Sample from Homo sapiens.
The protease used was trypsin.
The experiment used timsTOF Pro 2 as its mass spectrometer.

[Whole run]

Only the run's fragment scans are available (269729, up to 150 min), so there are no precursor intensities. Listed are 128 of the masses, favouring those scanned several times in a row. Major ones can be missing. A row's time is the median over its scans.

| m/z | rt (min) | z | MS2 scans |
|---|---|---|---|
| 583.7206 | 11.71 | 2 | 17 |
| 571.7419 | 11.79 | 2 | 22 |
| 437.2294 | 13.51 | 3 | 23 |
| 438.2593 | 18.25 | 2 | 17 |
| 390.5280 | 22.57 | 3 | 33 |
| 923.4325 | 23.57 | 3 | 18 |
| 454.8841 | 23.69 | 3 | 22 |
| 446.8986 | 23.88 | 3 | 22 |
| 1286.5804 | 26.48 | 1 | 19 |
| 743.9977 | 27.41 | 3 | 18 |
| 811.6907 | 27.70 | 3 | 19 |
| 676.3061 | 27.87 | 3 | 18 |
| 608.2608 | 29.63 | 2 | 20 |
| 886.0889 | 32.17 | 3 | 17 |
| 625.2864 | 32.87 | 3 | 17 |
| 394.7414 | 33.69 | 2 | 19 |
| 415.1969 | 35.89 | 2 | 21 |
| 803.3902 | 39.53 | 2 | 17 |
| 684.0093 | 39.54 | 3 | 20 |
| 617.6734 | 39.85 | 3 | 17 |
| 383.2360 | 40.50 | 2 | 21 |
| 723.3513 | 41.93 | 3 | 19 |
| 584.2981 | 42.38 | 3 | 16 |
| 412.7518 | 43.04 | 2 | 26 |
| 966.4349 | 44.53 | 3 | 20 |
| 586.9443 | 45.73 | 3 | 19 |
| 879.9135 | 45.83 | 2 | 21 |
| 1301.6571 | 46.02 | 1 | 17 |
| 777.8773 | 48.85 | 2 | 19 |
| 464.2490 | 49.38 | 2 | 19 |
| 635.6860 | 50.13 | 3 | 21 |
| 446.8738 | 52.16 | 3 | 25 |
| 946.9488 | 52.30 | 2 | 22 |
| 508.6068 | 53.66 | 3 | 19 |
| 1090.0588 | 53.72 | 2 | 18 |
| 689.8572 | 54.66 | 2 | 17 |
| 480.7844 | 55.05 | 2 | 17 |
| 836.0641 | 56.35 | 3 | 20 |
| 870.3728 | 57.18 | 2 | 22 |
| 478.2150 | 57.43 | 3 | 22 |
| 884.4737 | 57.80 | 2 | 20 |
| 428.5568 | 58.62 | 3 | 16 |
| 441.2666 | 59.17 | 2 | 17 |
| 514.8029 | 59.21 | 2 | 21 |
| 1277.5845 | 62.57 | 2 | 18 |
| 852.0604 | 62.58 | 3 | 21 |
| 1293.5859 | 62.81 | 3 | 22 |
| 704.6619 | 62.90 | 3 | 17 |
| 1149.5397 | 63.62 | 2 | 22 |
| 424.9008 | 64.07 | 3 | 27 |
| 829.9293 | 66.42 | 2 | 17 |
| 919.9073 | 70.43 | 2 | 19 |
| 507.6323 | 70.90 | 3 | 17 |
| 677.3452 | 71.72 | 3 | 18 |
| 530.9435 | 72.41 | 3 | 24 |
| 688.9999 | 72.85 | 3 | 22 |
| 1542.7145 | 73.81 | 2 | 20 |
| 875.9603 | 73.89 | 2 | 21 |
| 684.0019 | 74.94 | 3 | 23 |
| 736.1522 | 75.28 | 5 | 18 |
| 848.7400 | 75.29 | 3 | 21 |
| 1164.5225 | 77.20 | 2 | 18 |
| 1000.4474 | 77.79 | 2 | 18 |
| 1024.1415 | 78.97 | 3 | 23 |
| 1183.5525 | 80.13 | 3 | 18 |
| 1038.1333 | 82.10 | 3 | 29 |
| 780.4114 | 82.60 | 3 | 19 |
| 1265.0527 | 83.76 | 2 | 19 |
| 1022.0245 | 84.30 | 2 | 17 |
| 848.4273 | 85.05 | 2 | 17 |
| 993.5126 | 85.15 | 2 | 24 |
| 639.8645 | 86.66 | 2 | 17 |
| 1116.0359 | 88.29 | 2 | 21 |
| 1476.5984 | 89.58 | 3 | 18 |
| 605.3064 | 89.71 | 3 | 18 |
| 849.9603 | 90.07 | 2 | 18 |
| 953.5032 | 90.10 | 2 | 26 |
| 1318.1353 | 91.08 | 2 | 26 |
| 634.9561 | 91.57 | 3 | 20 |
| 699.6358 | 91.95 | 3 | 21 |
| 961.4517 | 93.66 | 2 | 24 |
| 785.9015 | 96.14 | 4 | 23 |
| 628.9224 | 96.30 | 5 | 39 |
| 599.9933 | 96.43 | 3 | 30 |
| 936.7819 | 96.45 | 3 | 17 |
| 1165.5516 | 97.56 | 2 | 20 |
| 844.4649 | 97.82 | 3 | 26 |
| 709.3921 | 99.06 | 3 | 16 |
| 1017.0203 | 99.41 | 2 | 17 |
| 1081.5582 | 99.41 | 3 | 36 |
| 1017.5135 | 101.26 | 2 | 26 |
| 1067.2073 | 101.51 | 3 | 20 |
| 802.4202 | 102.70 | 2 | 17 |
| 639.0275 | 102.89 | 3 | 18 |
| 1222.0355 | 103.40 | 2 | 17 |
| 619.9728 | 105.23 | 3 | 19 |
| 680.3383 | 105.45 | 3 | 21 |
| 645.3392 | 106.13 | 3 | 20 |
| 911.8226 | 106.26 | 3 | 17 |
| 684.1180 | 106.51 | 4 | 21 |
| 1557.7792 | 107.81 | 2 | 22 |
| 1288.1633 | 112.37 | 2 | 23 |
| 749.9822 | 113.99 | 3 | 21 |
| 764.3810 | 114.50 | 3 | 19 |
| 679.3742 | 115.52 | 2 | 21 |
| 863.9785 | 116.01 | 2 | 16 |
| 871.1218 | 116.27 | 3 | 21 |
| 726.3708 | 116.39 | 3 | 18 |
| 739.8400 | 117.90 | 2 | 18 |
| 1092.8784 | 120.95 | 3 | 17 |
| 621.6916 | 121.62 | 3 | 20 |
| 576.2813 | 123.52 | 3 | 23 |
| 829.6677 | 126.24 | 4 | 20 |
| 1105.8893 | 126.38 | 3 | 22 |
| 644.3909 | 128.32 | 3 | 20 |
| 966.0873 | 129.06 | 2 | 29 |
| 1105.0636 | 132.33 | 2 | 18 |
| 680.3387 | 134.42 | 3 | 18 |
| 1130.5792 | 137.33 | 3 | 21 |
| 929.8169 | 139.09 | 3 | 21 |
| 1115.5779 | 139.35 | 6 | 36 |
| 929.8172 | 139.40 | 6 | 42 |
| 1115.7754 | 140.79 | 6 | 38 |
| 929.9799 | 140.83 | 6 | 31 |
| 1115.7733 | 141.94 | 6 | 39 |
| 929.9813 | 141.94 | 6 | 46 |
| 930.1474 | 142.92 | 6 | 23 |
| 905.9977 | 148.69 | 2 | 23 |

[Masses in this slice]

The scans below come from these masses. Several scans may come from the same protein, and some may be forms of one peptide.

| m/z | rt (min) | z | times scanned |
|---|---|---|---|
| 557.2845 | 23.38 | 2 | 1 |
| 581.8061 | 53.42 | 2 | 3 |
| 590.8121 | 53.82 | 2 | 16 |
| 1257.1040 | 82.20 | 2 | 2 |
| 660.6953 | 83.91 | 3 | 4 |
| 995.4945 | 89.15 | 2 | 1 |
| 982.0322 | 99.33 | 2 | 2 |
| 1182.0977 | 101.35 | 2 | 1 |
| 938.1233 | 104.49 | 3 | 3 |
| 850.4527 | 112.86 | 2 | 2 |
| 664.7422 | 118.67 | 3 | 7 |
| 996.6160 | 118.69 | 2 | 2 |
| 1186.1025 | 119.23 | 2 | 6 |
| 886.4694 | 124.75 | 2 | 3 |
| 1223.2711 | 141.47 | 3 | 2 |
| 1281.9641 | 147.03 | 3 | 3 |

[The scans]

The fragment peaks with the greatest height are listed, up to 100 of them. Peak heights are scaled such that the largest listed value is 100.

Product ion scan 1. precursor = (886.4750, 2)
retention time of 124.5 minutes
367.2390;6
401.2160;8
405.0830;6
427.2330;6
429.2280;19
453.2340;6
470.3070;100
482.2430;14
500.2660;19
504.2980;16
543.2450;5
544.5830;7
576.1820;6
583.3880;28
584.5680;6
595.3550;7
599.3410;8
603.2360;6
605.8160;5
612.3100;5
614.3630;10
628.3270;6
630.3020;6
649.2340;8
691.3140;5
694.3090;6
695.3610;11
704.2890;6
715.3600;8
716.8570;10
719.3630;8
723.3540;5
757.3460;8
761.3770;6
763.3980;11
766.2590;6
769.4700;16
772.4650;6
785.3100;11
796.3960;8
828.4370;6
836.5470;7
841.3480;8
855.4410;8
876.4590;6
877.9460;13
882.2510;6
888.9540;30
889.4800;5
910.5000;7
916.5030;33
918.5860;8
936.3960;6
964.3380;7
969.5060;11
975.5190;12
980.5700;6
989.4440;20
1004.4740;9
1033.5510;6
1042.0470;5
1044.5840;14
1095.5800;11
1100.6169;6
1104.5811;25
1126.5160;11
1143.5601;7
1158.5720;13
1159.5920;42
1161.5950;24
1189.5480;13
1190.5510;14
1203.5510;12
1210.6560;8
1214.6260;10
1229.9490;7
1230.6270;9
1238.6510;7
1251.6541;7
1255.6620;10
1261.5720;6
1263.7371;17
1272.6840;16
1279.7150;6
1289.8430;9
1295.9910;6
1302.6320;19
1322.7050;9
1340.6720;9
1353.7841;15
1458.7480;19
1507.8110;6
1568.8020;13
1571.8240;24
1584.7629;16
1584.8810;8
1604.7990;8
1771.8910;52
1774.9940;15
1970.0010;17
Fragment annotation: 429.2280 [b4]; 470.3070 [y4]; 500.2660 [b5]; 583.3880 [y5]; 595.3550 [b6-H2O]; 628.3270 [y10-NH3^2+]; 769.4700 [y6]; 877.9460 [prec-NH3^2+]; 916.5030 [y7]; 980.5700 [y8-CH4SO]; 1044.5840 [y8]; 1159.5920 [y9]; 1189.5480 [b10]; 1190.5510 [b10 isotope]; 1255.6620 [y10-NH3]; 1272.6840 [y10]; 1279.7150 [y11-CH4SO]; 1302.6320 [b11]; 1458.7480 [y12]; 1571.8240 [y13]
Leading candidate: TVLDAIDQM[Oxidation]WLPVVR [0.99]
Source protein: Phosphoglycerate mutase 1 (PGAM1, P18669) (or a close relative)

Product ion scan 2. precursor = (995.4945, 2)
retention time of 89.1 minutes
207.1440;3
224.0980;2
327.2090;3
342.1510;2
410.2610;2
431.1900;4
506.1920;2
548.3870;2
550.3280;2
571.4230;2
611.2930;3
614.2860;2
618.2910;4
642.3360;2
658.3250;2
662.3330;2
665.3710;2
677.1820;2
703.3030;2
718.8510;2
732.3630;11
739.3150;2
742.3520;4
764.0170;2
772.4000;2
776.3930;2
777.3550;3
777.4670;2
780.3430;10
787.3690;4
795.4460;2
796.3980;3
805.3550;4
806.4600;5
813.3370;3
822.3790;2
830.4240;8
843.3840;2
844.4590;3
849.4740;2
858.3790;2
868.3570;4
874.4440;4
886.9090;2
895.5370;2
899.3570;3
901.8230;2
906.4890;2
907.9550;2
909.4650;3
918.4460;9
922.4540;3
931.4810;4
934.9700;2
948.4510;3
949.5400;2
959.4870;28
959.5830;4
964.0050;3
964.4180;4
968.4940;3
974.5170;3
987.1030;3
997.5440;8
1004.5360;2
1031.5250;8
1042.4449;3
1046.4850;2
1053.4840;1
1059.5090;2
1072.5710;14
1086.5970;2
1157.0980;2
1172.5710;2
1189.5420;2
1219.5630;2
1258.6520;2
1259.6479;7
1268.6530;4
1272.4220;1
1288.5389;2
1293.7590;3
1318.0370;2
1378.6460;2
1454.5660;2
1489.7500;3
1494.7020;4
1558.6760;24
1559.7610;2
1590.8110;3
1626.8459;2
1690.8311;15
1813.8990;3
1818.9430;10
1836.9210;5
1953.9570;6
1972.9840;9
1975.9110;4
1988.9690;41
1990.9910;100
Fragment annotation: 658.3250 [b5]; 732.3630 [y6]; 777.3550 [a6]; 805.3550 [b6]; 918.4460 [b7]; 959.4870 [y8]; 1031.5250 [b8]; 1072.5710 [y9]; 1258.6520 [b10]; 1626.8459 [y14-CH4SO]; 1690.8311 [y14]
Leading candidate: IWTQEM[Oxidation]LLQVNDQSLR [0.90]
Source protein: Epidermal growth factor receptor kinase substrate 8-like protein 2 (EPS8L2, Q9H6S3)

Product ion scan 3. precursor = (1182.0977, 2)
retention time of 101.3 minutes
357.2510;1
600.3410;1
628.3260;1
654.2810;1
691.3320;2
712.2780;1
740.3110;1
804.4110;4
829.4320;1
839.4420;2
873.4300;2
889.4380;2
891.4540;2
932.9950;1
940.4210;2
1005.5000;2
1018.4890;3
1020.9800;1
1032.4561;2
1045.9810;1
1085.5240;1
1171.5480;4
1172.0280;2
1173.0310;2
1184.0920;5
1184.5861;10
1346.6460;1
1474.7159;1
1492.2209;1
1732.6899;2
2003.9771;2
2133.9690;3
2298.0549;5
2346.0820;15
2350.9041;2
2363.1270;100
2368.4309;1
Fragment annotation: 357.2510 [y3]; 628.3260 [b6]; 873.4300 [y8-NH3]; 889.4380 [b8]; 1005.5000 [y9]; 1346.6460 [y12]; 1474.7159 [y13]
Leading candidate: SEGLQLNFQQNVDDAM[Oxidation]TVLPK [0.90]
Source protein: Ubiquitin carboxyl-terminal hydrolase MINDY-1 (MINDY1, Q8N5J2)

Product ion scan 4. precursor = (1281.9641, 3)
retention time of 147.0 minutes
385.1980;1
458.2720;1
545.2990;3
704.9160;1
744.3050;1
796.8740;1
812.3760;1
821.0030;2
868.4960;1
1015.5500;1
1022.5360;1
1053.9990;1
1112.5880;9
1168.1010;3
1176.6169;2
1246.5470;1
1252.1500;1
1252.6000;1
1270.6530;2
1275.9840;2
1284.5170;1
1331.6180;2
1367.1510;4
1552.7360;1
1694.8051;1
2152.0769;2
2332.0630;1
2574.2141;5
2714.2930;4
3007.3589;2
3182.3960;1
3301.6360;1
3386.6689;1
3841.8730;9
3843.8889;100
Fragment annotation: 458.2720 [y4]; 545.2990 [y5]; 744.3050 [b6]; 1015.5500 [y9]; 1112.5880 [y10]; 1270.6530 [y12]; 2152.0769 [y20]; 2574.2141 [b23]; 2714.2930 [b25-H2O]
Leading candidate: FHSGWEPPVDVLQEAPWEVEGLASAPIEEVSPVSR [0.60]
Source protein: Epidermal growth factor receptor kinase substrate 8-like protein 2 (EPS8L2, Q9H6S3), if the peptide is right

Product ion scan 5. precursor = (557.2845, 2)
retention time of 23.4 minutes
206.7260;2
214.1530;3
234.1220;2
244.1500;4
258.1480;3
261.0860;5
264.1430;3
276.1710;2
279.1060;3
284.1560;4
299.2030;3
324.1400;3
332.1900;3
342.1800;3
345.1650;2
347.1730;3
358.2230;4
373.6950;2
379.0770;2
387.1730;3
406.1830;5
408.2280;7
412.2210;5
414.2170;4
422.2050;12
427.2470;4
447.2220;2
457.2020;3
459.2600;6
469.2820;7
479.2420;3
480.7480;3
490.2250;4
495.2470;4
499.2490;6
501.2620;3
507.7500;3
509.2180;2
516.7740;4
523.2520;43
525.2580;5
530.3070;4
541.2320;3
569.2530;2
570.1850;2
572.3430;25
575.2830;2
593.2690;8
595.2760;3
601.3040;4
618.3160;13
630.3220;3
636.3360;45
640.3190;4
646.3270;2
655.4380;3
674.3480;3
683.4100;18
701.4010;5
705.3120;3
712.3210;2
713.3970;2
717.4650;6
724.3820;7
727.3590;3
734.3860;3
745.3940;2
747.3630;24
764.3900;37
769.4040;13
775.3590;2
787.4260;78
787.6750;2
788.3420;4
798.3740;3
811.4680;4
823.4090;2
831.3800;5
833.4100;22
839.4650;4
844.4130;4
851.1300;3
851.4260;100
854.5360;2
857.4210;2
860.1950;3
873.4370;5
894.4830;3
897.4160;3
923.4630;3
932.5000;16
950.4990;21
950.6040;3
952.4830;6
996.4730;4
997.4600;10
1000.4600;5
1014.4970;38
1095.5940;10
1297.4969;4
Fragment annotation: 373.6950 [y6-H2O^2+]; 422.2050 [y3]; 507.7500 [y8^2+]; 523.2520 [y4]; 636.3360 [y5]; 674.3480 [b6-H2O]; 747.3630 [y6-NH3]; 764.3900 [y6]; 787.4260 [y7-CH4SO]; 833.4100 [y7-H2O]; 851.4260 [y7]; 996.4730 [y8-H2O]; 997.4600 [y8-NH3]; 1014.4970 [y8]
Leading candidate: VYSQLTM[Oxidation]QK [0.99]
Source protein: Epidermal growth factor receptor kinase substrate 8-like protein 2 (EPS8L2, Q9H6S3)

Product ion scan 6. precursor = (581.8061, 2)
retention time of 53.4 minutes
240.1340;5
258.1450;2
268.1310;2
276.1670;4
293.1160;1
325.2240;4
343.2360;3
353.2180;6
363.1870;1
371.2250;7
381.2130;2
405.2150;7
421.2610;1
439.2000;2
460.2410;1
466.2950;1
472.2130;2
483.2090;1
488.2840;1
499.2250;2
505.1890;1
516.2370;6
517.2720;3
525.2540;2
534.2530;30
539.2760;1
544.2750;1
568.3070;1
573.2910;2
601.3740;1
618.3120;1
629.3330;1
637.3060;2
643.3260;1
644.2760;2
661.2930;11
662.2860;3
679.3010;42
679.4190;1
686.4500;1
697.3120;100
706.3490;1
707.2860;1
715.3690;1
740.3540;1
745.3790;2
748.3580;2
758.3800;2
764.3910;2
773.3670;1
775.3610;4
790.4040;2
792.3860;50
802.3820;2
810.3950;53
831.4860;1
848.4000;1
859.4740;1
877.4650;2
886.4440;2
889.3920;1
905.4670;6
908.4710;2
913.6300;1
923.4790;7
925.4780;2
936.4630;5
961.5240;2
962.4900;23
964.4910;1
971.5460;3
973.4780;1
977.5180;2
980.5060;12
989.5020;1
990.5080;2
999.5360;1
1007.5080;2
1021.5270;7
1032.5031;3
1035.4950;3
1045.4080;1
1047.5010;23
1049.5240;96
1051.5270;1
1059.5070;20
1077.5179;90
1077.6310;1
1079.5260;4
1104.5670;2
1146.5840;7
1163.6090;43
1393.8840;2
Fragment annotation: 240.1340 [b3-H2O]; 258.1450 [b3]; 276.1670 [y2]; 353.2180 [b4-H2O]; 371.2250 [b4]; 405.2150 [y3]; 466.2950 [b5-H2O]; 505.1890 [internal-YE[Dehydrated]ET]; 516.2370 [y4]; 573.2910 [prec-NH3^2+]; 661.2930 [y5-H2O]; 662.2860 [y5-NH3]; 679.3010 [y5]; 775.3610 [y6-NH3]; 792.3860 [y6]; 905.4670 [y7]; 962.4900 [y8]; 1032.5031 [y9-NH3]; 1049.5240 [y9]
Leading candidate: ISGLIYE[Dehydrated]ETR [0.35]
Source protein: Histone H4 (H4C1, P62805), if the peptide is right

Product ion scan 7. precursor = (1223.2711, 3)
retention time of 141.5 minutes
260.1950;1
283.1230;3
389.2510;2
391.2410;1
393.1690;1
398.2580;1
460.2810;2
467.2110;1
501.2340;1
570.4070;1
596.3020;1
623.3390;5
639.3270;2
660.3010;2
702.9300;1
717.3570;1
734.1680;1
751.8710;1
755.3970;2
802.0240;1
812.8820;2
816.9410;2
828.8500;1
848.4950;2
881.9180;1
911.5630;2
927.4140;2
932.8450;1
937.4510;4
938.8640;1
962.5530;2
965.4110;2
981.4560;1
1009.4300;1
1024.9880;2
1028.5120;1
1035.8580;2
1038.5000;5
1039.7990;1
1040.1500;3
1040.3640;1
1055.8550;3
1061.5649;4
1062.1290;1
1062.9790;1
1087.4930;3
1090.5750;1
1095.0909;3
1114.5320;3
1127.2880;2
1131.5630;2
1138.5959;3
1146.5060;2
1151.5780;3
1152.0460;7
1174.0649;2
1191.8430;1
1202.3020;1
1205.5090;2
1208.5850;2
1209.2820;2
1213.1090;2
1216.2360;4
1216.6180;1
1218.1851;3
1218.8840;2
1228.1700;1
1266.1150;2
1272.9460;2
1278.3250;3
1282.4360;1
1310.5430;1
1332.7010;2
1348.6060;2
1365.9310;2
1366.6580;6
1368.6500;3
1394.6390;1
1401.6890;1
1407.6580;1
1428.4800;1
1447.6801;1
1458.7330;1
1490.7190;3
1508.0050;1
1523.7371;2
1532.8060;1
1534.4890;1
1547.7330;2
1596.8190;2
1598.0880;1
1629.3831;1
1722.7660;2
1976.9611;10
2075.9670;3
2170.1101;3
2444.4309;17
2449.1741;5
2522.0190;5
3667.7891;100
Fragment annotation: 260.1950 [y2]; 460.2810 [y4]; 623.3390 [y5]; 881.9180 [b17^2+]; 937.4510 [y8]; 1038.5000 [b20^2+]; 1151.5780 [b22^2+]; 1208.5850 [b23^2+]; 1216.6180 [y22-NH3^2+]; 1266.1150 [b24^2+]; 1332.7010 [y24^2+]; 1348.6060 [b13]; 1366.6580 [y12]; 1976.9611 [b19]; 2075.9670 [b20]; 3667.7891 [prec]
Leading candidate: LAAAQADM[Oxidation]ESSKEPGLFDVVIINDSLDQAYAELK [0.90]
Source protein: Guanylate kinase (GUK1, Q16774)

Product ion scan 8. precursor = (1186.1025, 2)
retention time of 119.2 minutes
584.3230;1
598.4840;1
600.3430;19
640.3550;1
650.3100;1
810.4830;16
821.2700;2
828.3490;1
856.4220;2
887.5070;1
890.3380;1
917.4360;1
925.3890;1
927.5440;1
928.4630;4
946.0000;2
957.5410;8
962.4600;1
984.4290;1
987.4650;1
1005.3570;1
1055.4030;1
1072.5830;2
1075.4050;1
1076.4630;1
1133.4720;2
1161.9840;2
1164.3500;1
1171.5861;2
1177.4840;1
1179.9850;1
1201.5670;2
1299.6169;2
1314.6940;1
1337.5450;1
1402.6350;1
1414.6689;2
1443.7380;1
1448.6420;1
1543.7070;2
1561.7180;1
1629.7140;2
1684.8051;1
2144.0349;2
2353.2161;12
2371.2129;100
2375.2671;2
Fragment annotation: 584.3230 [b5]; 600.3430 [y5]; 810.4830 [y7]; 928.4630 [b8]; 957.5410 [y8]; 1072.5830 [y9]; 1299.6169 [b11]; 1314.6940 [y11]; 1414.6689 [b12]; 1443.7380 [y12]; 1543.7070 [b13-H2O]; 1561.7180 [b13]
Leading candidate: LLDIESQEELEDFPLPTVQR [0.90]
Source protein: Epidermal growth factor receptor kinase substrate 8-like protein 2 (EPS8L2, Q9H6S3)

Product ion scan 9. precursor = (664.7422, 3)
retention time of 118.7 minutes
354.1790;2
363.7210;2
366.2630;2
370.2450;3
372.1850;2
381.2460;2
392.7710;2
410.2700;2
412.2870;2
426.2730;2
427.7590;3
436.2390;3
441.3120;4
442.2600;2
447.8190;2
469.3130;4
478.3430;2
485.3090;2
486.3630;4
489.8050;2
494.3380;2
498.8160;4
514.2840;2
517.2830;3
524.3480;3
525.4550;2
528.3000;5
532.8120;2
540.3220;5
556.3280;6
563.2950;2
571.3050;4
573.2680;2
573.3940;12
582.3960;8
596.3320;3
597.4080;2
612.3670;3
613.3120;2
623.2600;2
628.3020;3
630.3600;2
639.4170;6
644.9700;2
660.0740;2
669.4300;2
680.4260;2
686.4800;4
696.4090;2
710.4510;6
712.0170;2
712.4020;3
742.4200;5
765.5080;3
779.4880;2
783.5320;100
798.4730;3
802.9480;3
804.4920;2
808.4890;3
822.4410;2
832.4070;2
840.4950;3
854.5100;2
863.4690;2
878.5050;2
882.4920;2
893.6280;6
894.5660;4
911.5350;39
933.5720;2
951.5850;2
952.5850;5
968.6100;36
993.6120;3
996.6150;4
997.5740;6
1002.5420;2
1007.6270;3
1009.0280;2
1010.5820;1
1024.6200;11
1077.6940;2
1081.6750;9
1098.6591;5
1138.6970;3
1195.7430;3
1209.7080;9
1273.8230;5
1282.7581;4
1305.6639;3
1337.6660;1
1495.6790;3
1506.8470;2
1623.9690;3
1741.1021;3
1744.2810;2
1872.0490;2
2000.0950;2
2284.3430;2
Fragment annotation: 370.2450 [b4]; 427.7590 [b10^2+]; 469.3130 [b5]; 486.3630 [y4]; 532.8120 [b13-NH3^2+]; 573.3940 [y5]; 582.3960 [b6]; 639.4170 [b7]; 686.4800 [y6]; 710.4510 [b8]; 765.5080 [y7-H2O]; 779.4880 [b9-H2O]; 783.5320 [y7]; 854.5100 [b10]; 894.5660 [y8-NH3]; 911.5350 [b11]; 951.5850 [y9-NH3]; 952.5850 [y20-NH3^2+]; 968.6100 [y9]; 996.6150 [prec^2+]; 1024.6200 [b12]; 1138.6970 [y11]; 1195.7430 [y12]; 1209.7080 [b14]; 1282.7581 [y13]; 1506.8470 [b17]
Leading candidate: AKVAVLGASGGIGQPLSLLLK [0.99]
Source protein: Malate dehydrogenase, mitochondrial (MDH2, P40926)

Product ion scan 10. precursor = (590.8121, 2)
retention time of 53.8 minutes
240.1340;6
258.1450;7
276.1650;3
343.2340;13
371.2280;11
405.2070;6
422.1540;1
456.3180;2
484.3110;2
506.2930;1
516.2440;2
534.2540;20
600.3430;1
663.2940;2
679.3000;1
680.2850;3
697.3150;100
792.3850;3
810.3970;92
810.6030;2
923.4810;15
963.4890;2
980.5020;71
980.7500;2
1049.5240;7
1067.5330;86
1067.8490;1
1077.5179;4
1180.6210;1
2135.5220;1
Fragment annotation: 240.1340 [b3-H2O]; 258.1450 [b3]; 276.1650 [y2]; 343.2340 [a4]; 371.2280 [b4]; 405.2070 [y3]; 422.1540 [internal-YEE]; 456.3180 [a5]; 484.3110 [b5]; 516.2440 [y4-H2O]; 534.2540 [y4]; 679.3000 [y5-H2O]; 680.2850 [y5-NH3]; 697.3150 [y5]; 792.3850 [y6-H2O]; 810.3970 [y6]; 923.4810 [y7]; 980.5020 [y8]; 1049.5240 [y9-H2O]; 1067.5330 [y9]; 1180.6210 [prec]
Leading candidate: ISGLIYEETR [0.99]
Source protein: Histone H4 (H4C1, P62805)

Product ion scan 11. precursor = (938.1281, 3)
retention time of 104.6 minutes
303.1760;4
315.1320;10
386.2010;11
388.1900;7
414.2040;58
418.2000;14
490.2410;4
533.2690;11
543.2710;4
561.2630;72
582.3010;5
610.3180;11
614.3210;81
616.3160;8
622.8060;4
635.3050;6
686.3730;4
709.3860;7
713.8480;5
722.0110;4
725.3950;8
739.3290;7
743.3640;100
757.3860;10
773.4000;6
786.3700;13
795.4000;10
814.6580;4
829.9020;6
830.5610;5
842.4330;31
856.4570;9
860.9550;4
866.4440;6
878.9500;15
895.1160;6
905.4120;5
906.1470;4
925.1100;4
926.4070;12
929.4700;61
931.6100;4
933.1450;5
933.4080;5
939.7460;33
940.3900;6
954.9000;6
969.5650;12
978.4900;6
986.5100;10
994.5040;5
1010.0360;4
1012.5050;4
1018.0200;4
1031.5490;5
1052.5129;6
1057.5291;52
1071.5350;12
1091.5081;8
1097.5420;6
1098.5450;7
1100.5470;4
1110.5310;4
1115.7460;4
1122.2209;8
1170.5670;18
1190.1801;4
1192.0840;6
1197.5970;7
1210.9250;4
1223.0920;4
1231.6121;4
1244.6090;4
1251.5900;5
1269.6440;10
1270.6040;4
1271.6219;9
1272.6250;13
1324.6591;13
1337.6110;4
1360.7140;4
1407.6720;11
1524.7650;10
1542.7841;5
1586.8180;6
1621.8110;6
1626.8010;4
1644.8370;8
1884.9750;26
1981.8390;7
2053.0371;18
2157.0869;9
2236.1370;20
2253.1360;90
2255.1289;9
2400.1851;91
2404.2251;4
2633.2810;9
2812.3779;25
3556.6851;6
Fragment annotation: 303.1760 [y2]; 315.1320 [b3]; 386.2010 [a4]; 414.2040 [b4]; 418.2000 [y3]; 533.2690 [a5]; 561.2630 [b5]; 614.3210 [y5]; 743.3640 [y6]; 786.3700 [b7]; 842.4330 [y7]; 929.4700 [y8]; 1052.5129 [b10-H2O]; 1057.5291 [y9]; 1271.6219 [y11]; 1272.6250 [y11 isotope]; 1524.7650 [b15-NH3]; 1626.8010 [y15-NH3]; 2053.0371 [b20-NH3]
Leading candidate: DQAVFPQNGLVVSSVDVQSVEPVDQR [0.90]
Source protein: Major vault protein (MVP, Q14764)

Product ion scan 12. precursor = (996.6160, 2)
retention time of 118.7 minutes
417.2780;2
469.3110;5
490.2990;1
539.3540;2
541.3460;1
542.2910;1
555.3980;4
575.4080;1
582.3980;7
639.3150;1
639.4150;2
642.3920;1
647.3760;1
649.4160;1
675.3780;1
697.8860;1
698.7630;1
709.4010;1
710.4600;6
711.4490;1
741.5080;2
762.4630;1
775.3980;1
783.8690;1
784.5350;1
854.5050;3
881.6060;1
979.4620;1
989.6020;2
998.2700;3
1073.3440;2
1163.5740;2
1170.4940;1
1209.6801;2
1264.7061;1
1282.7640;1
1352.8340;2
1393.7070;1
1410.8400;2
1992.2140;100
The same neutral mass as scan 9, at another charge and at about the same time. The peaks in common include that scan's b5, b6, b7, b8, b10 and y13.
Fragment annotation: 469.3110 [b5]; 541.3460 [y10^2+]; 582.3980 [b6]; 639.4150 [b7]; 710.4600 [b8]; 762.4630 [y16^2+]; 854.5050 [b10]; 1209.6801 [b14]; 1282.7640 [y13]; 1410.8400 [y15]; 1992.2140 [prec]
Leading candidate: AKVAVLGASGGIGQPLSLLLK [0.90]
Source protein: Malate dehydrogenase, mitochondrial (MDH2, P40926)

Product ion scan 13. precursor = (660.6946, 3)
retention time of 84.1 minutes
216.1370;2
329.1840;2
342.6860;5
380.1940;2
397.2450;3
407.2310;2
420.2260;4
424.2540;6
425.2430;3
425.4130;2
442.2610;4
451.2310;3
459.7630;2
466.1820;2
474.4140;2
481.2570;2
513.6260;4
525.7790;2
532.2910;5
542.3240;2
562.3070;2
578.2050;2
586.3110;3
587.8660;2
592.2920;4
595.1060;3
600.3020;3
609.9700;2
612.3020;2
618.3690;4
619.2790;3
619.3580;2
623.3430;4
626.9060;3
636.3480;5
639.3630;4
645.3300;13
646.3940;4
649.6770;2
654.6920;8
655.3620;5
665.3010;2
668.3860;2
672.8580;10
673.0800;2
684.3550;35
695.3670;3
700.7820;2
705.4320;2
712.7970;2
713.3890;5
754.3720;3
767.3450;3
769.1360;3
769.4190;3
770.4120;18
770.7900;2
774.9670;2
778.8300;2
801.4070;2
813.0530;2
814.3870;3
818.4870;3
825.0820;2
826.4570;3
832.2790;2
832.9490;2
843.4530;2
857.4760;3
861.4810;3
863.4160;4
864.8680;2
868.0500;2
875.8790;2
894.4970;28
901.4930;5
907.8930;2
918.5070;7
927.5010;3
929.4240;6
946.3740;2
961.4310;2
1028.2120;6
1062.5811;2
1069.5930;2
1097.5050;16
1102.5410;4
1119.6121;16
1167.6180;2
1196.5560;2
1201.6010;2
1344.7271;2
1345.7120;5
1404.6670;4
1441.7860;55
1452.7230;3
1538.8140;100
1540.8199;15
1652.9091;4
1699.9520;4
Fragment annotation: 329.1840 [b3]; 342.6860 [y5^2+]; 380.1940 [internal-PPQG]; 420.2260 [internal-PPPQ]; 424.2540 [b4-H2O]; 425.2430 [b4-NH3]; 442.2610 [b4]; 451.2310 [internal-PQGPA]; 618.3690 [b6-H2O]; 654.6920 [prec-H2O^3+]; 672.8580 [y12^2+]; 684.3550 [y5]; 826.4570 [y15^2+]; 861.4810 [b8]; 894.4970 [y7]; 901.4930 [b9-NH3]; 918.5070 [b9]; 1062.5811 [y9]; 1119.6121 [y10]; 1344.7271 [y12]; 1441.7860 [y13]; 1538.8140 [y14]
Leading candidate: QSILPPPQGPAPIPFQHR [0.90]
Source protein: Epidermal growth factor receptor kinase substrate 8-like protein 2 (EPS8L2, Q9H6S3)

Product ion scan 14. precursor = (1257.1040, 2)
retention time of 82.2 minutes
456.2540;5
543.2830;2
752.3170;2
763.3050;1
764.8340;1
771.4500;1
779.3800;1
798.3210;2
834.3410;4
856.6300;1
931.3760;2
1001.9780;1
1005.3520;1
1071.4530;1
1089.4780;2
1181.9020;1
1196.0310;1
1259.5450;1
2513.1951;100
Fragment annotation: 456.2540 [y4]; 543.2830 [y5]; 834.3410 [b8]; 1071.4530 [b11-H2O]; 1089.4780 [b11]; 2513.1951 [prec]
Leading candidate: EATNTTSEPSAPSQDLLDLSPSPR [0.60]
Source protein: TOM1-like protein 1 (TOM1L1, O75674), if the peptide is right

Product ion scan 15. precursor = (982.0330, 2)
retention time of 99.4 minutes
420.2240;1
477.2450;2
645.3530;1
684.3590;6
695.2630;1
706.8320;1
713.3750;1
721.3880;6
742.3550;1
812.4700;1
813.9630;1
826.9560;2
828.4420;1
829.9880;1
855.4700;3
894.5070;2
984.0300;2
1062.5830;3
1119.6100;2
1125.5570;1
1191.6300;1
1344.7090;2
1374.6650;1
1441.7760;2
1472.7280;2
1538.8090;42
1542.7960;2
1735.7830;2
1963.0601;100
Against scan 13, the neutral mass is about 17.01 Da lighter. Shared peaks include scan 13's y5, y7, y9, y10, y12, y13 and y14.
Fragment annotation: 420.2240 [internal-PPPQ]; 477.2450 [internal-PPPQG]; 684.3590 [y5]; 721.3880 [y13^2+]; 894.5070 [y7]; 1062.5830 [y9]; 1119.6100 [y10]; 1344.7090 [y12]; 1441.7760 [y13]; 1538.8090 [y14]; 1963.0601 [prec]
Leading candidate: [Gln->pyro-Glu]-QSILPPPQGPAPIPFQHR [0.90]
Source protein: Epidermal growth factor receptor kinase substrate 8-like protein 2 (EPS8L2, Q9H6S3)

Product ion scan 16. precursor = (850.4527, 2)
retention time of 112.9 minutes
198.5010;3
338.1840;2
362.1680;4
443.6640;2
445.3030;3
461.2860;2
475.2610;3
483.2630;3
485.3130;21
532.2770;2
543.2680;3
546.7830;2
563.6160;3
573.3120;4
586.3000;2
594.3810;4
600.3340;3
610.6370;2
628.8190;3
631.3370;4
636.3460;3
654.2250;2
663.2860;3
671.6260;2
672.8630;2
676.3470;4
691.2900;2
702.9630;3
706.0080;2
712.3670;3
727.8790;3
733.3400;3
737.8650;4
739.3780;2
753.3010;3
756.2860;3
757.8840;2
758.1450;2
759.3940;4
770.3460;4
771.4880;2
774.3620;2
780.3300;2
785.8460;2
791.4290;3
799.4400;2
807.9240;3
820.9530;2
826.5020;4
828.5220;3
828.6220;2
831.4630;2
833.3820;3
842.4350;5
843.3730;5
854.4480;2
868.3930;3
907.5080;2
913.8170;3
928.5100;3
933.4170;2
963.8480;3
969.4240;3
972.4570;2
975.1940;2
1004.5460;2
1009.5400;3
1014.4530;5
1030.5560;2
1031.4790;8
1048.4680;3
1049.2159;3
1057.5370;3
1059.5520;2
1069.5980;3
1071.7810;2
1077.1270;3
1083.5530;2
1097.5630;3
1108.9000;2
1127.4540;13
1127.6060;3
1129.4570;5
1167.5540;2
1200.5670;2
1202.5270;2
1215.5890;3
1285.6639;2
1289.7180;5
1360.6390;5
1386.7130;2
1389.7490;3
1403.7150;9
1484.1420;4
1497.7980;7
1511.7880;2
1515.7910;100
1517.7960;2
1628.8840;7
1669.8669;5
Fragment annotation: -
Leading candidate: no confident match

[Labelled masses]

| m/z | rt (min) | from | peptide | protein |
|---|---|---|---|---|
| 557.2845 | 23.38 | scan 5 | VYSQLTM[Oxidation]QK | EPS8L2 |
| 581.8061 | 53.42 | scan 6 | ISGLIYE[Dehydrated]ETR (only a guess) | H4C1, if the peptide is right |
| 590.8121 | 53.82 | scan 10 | ISGLIYEETR | H4C1 |
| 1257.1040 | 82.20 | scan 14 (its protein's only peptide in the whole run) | EATNTTSEPSAPSQDLLDLSPSPR (uncertain) | TOM1L1, if the peptide is right (rests on one peptide) |
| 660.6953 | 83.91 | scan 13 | QSILPPPQGPAPIPFQHR | EPS8L2 |
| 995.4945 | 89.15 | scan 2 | IWTQEM[Oxidation]LLQVNDQSLR | EPS8L2 |
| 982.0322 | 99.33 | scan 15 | [Gln->pyro-Glu]-QSILPPPQGPAPIPFQHR | EPS8L2 |
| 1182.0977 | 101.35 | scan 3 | SEGLQLNFQQNVDDAM[Oxidation]TVLPK | MINDY1 |
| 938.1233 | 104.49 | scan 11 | DQAVFPQNGLVVSSVDVQSVEPVDQR | MVP |
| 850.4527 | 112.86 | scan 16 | unlabelled | - |
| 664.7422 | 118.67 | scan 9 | AKVAVLGASGGIGQPLSLLLK | MDH2 |
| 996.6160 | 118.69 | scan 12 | AKVAVLGASGGIGQPLSLLLK | MDH2 |
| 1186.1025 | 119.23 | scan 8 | LLDIESQEELEDFPLPTVQR | EPS8L2 |
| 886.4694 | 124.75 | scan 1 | TVLDAIDQM[Oxidation]WLPVVR | PGAM1 (or a close relative) |
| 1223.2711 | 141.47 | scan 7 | LAAAQADM[Oxidation]ESSKEPGLFDVVIINDSLDQAYAELK | GUK1 |
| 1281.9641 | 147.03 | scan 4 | FHSGWEPPVDVLQEAPWEVEGLASAPIEEVSPVSR (uncertain) | EPS8L2, if the peptide is right |

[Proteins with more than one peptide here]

- Scans 2, 5, 8, 13 and 15: 4 peptides of Epidermal growth factor receptor kinase substrate 8-like protein 2 (EPS8L2, Q9H6S3). These scans cover residues 87-122, 196-213 and 677-685 of its 715 residues. Scan 4 may belong here too.